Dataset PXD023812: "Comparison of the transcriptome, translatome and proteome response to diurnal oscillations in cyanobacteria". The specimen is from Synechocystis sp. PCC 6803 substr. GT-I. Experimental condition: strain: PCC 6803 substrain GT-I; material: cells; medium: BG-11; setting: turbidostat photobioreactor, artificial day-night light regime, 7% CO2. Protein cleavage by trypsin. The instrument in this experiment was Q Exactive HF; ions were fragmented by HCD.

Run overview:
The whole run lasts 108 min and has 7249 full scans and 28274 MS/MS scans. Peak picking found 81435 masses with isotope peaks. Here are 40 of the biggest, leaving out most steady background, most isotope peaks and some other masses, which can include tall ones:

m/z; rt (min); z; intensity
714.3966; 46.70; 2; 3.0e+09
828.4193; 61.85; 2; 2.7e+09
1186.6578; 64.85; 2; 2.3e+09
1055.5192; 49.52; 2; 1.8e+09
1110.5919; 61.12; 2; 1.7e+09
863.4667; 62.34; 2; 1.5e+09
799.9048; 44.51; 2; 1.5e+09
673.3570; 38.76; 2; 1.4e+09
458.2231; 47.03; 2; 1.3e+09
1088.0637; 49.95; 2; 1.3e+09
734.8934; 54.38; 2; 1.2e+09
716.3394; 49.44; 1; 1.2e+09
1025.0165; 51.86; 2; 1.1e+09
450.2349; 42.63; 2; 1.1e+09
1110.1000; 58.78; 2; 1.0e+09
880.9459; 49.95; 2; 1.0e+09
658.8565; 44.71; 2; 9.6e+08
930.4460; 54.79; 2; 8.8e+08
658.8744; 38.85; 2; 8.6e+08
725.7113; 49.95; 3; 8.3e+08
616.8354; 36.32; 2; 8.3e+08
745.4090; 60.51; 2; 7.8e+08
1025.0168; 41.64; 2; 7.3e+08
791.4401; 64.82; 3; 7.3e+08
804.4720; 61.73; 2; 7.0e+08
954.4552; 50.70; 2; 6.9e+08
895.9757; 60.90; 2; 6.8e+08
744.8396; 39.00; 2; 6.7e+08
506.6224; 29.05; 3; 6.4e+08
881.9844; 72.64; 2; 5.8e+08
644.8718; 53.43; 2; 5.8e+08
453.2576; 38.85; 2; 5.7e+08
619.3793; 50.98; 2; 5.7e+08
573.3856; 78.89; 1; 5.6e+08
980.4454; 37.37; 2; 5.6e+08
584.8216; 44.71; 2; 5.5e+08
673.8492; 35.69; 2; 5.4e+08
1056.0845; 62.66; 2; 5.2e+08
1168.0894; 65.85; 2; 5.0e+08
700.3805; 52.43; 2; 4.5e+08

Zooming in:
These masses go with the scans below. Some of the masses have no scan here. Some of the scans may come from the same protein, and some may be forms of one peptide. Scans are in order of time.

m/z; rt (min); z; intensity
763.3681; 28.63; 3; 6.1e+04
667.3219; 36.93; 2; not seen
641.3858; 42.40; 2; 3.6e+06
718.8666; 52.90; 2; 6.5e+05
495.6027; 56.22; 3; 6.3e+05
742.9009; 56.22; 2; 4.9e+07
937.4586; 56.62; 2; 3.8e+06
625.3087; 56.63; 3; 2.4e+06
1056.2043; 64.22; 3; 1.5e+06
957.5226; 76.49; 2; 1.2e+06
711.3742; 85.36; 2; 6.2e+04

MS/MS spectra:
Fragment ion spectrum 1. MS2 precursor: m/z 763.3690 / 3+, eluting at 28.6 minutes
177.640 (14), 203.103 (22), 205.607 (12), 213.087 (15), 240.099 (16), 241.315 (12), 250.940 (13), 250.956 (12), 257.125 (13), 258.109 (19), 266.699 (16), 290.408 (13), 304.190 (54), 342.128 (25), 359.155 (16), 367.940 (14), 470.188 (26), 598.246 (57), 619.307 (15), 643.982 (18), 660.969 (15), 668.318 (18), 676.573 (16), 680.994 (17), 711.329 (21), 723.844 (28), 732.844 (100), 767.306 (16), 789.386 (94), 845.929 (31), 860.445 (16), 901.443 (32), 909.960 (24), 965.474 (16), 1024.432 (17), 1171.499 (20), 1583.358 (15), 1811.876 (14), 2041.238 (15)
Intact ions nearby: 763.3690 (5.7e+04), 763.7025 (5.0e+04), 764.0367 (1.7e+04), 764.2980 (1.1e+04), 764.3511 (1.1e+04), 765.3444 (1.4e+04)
Candidate: [-17.0265]-QTEQQLIESNHHLQQSEQK 99%
From: histidine kinase (sll1003, P73025)
Peak assignments:
y12(2+) 732.844
y13(2+) 789.386
b5 598.246
y15-17(2+) 901.443
y14(2+) 845.929
y12-18(2+) 723.844
b4 470.188
b3 342.128
y15(2+) 909.960
b6 711.329
int EQ 258.109
y11(2+) 668.318
int TEQ 359.155
y16-17(2+) 965.474
y7 860.445
int EQ-18 240.099
y5 619.307
b2 213.087
int QQ 257.125

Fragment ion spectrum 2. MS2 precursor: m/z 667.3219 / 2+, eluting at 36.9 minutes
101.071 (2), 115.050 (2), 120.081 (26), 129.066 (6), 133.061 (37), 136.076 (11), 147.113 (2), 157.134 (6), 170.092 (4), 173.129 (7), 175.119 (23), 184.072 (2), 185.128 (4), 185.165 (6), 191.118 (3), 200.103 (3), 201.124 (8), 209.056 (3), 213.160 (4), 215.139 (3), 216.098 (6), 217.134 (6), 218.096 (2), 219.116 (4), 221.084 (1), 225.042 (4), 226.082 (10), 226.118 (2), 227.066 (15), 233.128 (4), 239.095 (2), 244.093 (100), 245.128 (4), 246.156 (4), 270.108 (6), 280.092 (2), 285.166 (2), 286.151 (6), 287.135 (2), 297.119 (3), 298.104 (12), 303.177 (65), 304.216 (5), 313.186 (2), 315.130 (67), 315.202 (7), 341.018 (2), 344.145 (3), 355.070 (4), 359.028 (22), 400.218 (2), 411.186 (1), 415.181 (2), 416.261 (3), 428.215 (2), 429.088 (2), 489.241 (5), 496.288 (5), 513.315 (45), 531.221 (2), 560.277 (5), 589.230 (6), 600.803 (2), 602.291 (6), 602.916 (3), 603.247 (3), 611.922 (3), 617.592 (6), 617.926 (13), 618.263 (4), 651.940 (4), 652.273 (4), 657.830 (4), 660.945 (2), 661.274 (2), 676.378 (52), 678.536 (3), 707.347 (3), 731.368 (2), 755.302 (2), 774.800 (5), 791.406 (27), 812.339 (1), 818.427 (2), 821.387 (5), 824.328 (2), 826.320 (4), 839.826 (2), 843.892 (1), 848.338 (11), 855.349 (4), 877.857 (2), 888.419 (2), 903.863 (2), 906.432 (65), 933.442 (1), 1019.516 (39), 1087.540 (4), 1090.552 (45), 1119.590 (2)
Candidate: DQALDDYPIQR 99%
From: Sll1092 protein (sll1092, P74243)
Peak assignments:
b2 244.093
b3 315.130
y7 906.432
y2 303.177
y5 676.378
y4 513.315
y9 1090.552
y8 1019.516
y6 791.406
y1 175.119
b2-17 227.066
b3-17 298.104
imm(Y) 136.076
b2-18 226.082
y2-17 286.151
int AL-28 157.134
a2 216.098
y4-17 496.288
int AL 185.128
b3-18 297.119
int QA 200.103
int LDD 344.145
y3 416.261
imm(Q) 101.071
b4 428.215
y2-18 285.166
int QAL 313.186
y7-18 888.419
a3 287.135
y10-18(2+) 600.803
a4 400.218
int ALDD 415.181
b4-17 411.186

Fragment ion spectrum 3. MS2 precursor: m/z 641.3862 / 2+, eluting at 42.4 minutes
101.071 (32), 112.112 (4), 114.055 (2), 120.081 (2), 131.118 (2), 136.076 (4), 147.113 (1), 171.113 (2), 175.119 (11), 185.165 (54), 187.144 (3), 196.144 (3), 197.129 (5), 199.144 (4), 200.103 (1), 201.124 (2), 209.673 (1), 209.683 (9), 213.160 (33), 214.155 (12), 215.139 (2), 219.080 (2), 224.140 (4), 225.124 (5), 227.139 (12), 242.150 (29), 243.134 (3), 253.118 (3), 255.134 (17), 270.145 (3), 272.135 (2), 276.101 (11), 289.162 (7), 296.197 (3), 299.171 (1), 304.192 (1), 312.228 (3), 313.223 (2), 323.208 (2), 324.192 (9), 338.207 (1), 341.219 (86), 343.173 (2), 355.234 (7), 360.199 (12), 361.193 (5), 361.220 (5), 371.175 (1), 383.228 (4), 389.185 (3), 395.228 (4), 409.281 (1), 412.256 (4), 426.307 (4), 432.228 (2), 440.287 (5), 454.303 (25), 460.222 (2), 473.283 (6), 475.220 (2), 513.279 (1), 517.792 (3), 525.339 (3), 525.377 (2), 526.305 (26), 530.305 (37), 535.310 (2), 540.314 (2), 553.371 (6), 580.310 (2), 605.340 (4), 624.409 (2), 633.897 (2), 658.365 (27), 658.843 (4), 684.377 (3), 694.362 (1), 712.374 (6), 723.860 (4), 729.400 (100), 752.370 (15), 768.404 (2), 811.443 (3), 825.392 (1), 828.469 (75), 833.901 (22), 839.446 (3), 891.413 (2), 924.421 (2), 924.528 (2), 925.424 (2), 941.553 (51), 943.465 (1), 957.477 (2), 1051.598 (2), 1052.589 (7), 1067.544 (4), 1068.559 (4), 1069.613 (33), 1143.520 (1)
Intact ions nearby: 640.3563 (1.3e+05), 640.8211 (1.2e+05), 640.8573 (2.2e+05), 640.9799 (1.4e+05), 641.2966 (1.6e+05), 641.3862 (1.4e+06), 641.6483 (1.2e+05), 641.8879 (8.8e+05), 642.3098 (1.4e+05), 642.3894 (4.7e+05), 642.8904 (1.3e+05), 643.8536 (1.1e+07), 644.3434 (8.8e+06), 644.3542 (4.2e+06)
Candidate: VIQLVAQGLANR 99%
From: NarL subfamily (slr1909, P73104)
Peak assignments:
y7 729.400
b3 341.219
y8 828.469
a2 185.165
y9 941.553
y5 530.305
y10 1069.613
b2 213.160
imm(Q) 101.071
int IQ 242.150
y6 658.365
b4 454.303
int IQ-28 214.155
y3 360.199
y1 175.119
b3-17 324.192
int IQL 355.234
y10-17 1052.589
y2 289.162
b5 553.371
y4 473.283
y7-17 712.374
a4 426.307
int QLVA 412.256
y8-17 811.443
a5 525.377
b6 624.409
b3-18 323.208
y2-17 272.135
y10(2+) 535.310
y9-17 924.528
a3 313.223
int VA 171.113
y3-17 343.173
y5-17 513.279
int AQ 200.103
int VAQ 299.171

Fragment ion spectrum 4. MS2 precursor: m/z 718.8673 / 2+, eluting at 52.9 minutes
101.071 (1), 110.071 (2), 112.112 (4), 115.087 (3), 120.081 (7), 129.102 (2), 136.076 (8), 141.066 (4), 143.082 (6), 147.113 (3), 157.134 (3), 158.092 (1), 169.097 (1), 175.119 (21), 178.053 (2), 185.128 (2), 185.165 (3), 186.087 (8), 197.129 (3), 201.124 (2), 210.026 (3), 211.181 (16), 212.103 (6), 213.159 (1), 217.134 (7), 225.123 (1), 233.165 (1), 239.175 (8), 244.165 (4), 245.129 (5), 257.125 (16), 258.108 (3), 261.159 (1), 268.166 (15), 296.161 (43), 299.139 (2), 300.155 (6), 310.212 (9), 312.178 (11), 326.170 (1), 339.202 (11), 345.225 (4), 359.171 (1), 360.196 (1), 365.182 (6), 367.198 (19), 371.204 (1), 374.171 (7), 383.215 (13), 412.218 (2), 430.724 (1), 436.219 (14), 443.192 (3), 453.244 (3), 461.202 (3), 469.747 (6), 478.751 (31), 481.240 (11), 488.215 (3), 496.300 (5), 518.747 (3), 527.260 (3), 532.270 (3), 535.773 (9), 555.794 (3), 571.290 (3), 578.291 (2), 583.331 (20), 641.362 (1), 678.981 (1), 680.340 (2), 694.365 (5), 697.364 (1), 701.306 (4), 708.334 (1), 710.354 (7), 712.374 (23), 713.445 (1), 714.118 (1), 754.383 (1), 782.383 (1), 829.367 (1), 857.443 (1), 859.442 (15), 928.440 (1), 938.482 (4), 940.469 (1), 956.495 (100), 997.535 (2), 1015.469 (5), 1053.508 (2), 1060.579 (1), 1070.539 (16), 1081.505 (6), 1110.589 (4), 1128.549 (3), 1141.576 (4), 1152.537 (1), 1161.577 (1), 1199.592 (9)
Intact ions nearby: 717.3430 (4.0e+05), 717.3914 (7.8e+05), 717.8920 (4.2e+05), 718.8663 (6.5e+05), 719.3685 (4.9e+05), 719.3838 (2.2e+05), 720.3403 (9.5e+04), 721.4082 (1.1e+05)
Candidate: [-17.0265]-QLAANPFESIAHR 99%
From: S-methyl-5'-thioadenosine phosphorylase (mtnP, P0DJF8)
Peak assignments:
y8 956.495
b3 296.161
y8(2+) 478.751
y6 712.374
y1 175.119
y5 583.331
b4 367.198
int AAN 257.125
y9 1070.539
y7 859.442
a3 268.166
y3 383.215
b5 481.240
y2 312.178
a4 339.202
y9(2+) 535.773
int AN 186.087
prec-17(2+) 710.354
int PF-28 217.134
imm(F) 120.081
int PFE 374.171
int NP 212.103
y8-18(2+) 469.747
int AA 143.082
int PF 245.129
y6-18 694.365
y4 496.300
y8-18 938.482
y10 1141.576
a2 197.129
int NPFE 488.215
int LA-28 157.134
y9-17(2+) 527.260
int PFES 461.202
int AA-28 115.087
y10(2+) 571.290
a5 453.244
y9-17 1053.508
int SI 201.124
imm(H) 110.071
int LA 185.128
b6 578.291
b2 225.123
y1-17 158.092
b7-17 708.334
imm(Q) 101.071
int NPF 359.171

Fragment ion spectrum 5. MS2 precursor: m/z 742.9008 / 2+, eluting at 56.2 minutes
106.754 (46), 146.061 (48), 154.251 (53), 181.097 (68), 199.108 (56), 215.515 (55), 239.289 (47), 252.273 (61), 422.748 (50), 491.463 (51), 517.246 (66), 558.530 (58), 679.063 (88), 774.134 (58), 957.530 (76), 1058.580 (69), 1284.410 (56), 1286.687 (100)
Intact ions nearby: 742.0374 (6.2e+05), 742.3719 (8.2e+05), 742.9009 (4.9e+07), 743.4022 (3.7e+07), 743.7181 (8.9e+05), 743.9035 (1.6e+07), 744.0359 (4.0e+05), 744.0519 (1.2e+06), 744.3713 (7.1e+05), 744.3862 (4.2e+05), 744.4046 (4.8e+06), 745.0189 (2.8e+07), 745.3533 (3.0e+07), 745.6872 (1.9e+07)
Candidate: PTVETDLAQILER 90%
From: Phosphomannomutase (slr5051, Q6ZES9)
Peak assignments:
y11 1286.687
y8 957.530
y9 1058.580
b2-18 181.097
b2 199.108

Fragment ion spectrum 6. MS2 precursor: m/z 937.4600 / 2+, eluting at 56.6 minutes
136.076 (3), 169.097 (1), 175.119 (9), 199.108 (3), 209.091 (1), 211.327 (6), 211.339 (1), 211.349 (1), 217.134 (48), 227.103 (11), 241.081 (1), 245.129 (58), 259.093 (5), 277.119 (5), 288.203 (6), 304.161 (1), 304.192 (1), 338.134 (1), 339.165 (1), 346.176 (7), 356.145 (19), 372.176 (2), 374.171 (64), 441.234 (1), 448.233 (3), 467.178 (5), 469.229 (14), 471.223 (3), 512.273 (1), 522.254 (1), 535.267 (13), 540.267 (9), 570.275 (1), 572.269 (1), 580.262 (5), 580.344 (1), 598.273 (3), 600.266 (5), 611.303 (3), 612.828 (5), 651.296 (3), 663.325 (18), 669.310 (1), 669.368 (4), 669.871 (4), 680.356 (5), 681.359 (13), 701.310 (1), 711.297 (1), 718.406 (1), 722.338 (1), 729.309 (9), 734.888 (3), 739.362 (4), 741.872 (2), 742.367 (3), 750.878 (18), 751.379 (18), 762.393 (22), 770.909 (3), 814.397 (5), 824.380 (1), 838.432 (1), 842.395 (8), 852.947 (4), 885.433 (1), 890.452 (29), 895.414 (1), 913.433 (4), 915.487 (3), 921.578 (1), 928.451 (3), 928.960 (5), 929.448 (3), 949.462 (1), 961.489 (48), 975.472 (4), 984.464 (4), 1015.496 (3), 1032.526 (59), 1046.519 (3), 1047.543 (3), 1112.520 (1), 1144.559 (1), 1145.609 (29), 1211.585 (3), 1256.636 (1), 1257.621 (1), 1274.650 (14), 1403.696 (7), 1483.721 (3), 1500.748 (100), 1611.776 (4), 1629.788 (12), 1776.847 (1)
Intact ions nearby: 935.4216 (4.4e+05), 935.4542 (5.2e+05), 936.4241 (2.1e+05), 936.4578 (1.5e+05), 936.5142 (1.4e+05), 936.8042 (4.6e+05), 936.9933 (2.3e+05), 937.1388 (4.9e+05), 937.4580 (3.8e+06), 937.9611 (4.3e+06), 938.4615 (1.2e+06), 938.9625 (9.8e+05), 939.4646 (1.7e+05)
Candidate: PFEPEELAAQVQSC[+57.0215]LR 99%
From: NarL subfamily (slr1909, P73104)
Peak assignments:
y13 1500.748
b3 374.171
y9 1032.526
b2 245.129
y8 961.489
a2 217.134
y10 1145.609
y7 890.452
y6 762.393
int EPE 356.145
y13(2+)+i 751.379
y13(2+) 750.878
y5 663.325
y11 1274.650
int PEEL 469.229
y4 535.267
y14 1629.788
int EP 227.103
y1 175.119
int PEELA 540.267
b6 729.309
b7 842.395
y12 1403.696
a3 346.176
y2 288.203
prec-18(2+)+i 928.960
b5 600.266
int FE 277.119
int EE 259.093
a7 814.397
b8 913.433
b9 984.464
y14-18 1611.776
int PEELAA 611.303
y13-17(2+) 742.367
b4 471.223
y3 448.233
y13-17 1483.721
int EP-28 199.108
y9-17 1015.496
prec-18(2+) 928.451
b11 1211.585
int EEL 372.176
y13-18(2+) 741.872
int EPE-18 338.134
a5 572.269
a8 885.433
b6-18 711.297
y11-17 1257.621
y15 1776.847
b7-18 824.380
b10 1112.520
int EP-18 209.091
int EE-18 241.081
a6 701.310
y11-18 1256.636
b8-18 895.414

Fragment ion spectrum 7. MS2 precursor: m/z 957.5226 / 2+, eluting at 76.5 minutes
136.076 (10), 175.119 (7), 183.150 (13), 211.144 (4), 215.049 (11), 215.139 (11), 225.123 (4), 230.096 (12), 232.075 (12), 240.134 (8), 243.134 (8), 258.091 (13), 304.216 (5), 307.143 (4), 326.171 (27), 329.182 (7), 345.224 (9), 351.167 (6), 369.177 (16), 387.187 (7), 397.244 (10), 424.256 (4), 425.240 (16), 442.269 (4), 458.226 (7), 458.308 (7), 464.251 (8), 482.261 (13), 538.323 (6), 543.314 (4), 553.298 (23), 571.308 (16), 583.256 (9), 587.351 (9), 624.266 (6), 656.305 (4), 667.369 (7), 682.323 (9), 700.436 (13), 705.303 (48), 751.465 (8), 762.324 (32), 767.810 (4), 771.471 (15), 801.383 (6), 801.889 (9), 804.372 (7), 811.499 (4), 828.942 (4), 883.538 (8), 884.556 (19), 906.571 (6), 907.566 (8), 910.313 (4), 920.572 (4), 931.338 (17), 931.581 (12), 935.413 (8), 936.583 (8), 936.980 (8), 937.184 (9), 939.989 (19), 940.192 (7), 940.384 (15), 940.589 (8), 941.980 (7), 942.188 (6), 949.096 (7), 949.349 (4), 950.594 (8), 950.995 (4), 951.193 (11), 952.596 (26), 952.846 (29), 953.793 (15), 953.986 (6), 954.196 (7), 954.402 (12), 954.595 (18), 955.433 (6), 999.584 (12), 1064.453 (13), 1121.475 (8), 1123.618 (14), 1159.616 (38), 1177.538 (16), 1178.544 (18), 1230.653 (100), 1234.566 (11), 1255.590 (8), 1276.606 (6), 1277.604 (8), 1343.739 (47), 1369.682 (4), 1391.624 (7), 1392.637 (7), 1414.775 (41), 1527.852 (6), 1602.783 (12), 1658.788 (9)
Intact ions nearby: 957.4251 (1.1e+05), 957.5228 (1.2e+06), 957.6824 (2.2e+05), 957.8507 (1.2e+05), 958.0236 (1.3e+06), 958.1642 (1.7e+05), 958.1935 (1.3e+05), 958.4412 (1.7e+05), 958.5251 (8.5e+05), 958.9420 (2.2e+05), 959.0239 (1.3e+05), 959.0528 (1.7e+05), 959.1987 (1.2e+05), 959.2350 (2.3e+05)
Candidate: ELGSLAIAC[+57.0215]DIALELGLR 99%
From: Pyridoxine 5'-phosphate synthase (pdxJ, P72776)
Peak assignments:
y11 1230.653
y12 1343.739
y13 1414.775
y10 1159.616
b6-18 553.298
y8 884.556
b4-18 369.177
b6 571.308
y7 771.471
y6 700.436
b5-18 482.261
y9 999.584
a2 215.139
y5 587.351
y3 345.224
b2 243.134
y1 175.119
int GSLA 329.182
b4 387.187
y4 458.308
y14 1527.852
b2-18 225.123
a6 543.314

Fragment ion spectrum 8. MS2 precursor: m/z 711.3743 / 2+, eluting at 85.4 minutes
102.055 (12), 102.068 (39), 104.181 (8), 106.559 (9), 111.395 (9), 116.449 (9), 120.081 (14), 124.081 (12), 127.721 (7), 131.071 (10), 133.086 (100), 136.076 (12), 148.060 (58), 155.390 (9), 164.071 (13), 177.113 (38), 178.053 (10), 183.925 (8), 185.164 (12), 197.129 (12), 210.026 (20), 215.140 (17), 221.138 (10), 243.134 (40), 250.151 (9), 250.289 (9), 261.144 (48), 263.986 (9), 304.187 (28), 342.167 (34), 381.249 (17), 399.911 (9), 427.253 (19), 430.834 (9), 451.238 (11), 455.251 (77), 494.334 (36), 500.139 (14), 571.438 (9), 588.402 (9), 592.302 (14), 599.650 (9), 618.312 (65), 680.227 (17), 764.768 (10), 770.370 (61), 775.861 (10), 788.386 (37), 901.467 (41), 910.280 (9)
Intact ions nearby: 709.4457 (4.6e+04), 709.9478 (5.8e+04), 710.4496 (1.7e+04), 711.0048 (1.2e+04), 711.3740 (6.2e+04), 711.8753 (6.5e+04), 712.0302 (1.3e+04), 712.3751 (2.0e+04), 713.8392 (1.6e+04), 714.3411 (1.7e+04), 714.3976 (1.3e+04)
Candidate: [+26.0157]-ISDIYSTLIEIE 40%
From: Slr1063 protein (slr1063, P72899), if the peptide is right
Peak assignments:
b4 455.251
b5 618.312
y1 148.060
y2 261.144
b8-18 901.467
y2-18 243.134
b7-18 788.386
b3 342.167
a4 427.253
imm(E) 102.055
imm(Y) 136.076

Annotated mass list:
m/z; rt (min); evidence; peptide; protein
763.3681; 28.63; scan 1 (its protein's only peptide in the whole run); [-17.0265]-QTEQQLIESNHHLQQSEQK; histidine kinase (P73025) (rests on one peptide)
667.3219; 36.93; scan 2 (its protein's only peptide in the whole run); DQALDDYPIQR; Sll1092 protein (P74243) (rests on one peptide)
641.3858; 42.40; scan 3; VIQLVAQGLANR; NarL subfamily (P73104)
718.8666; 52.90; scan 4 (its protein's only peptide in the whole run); [-17.0265]-QLAANPFESIAHR; mtnP (rests on one peptide)
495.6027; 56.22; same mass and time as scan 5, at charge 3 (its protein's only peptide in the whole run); PTVETDLAQILER; Phosphomannomutase (Q6ZES9) (rests on one peptide)
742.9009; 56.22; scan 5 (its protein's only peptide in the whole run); PTVETDLAQILER; Phosphomannomutase (Q6ZES9) (rests on one peptide)
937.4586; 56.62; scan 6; PFEPEELAAQVQSC[+57.0215]LR; NarL subfamily (P73104)
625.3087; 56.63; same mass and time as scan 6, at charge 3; PFEPEELAAQVQSC[+57.0215]LR; NarL subfamily (P73104)
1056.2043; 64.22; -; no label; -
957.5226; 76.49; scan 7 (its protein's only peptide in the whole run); ELGSLAIAC[+57.0215]DIALELGLR; pdxJ (rests on one peptide)
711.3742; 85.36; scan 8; [+26.0157]-ISDIYSTLIEIE (only a guess); Slr1063 protein (P72899), if the peptide is right

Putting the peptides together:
- Scans 3 and 6: 2 peptides of NarL subfamily (slr1909, P73104). These scans cover residues 111-126 and 160-171 of its 213 residues.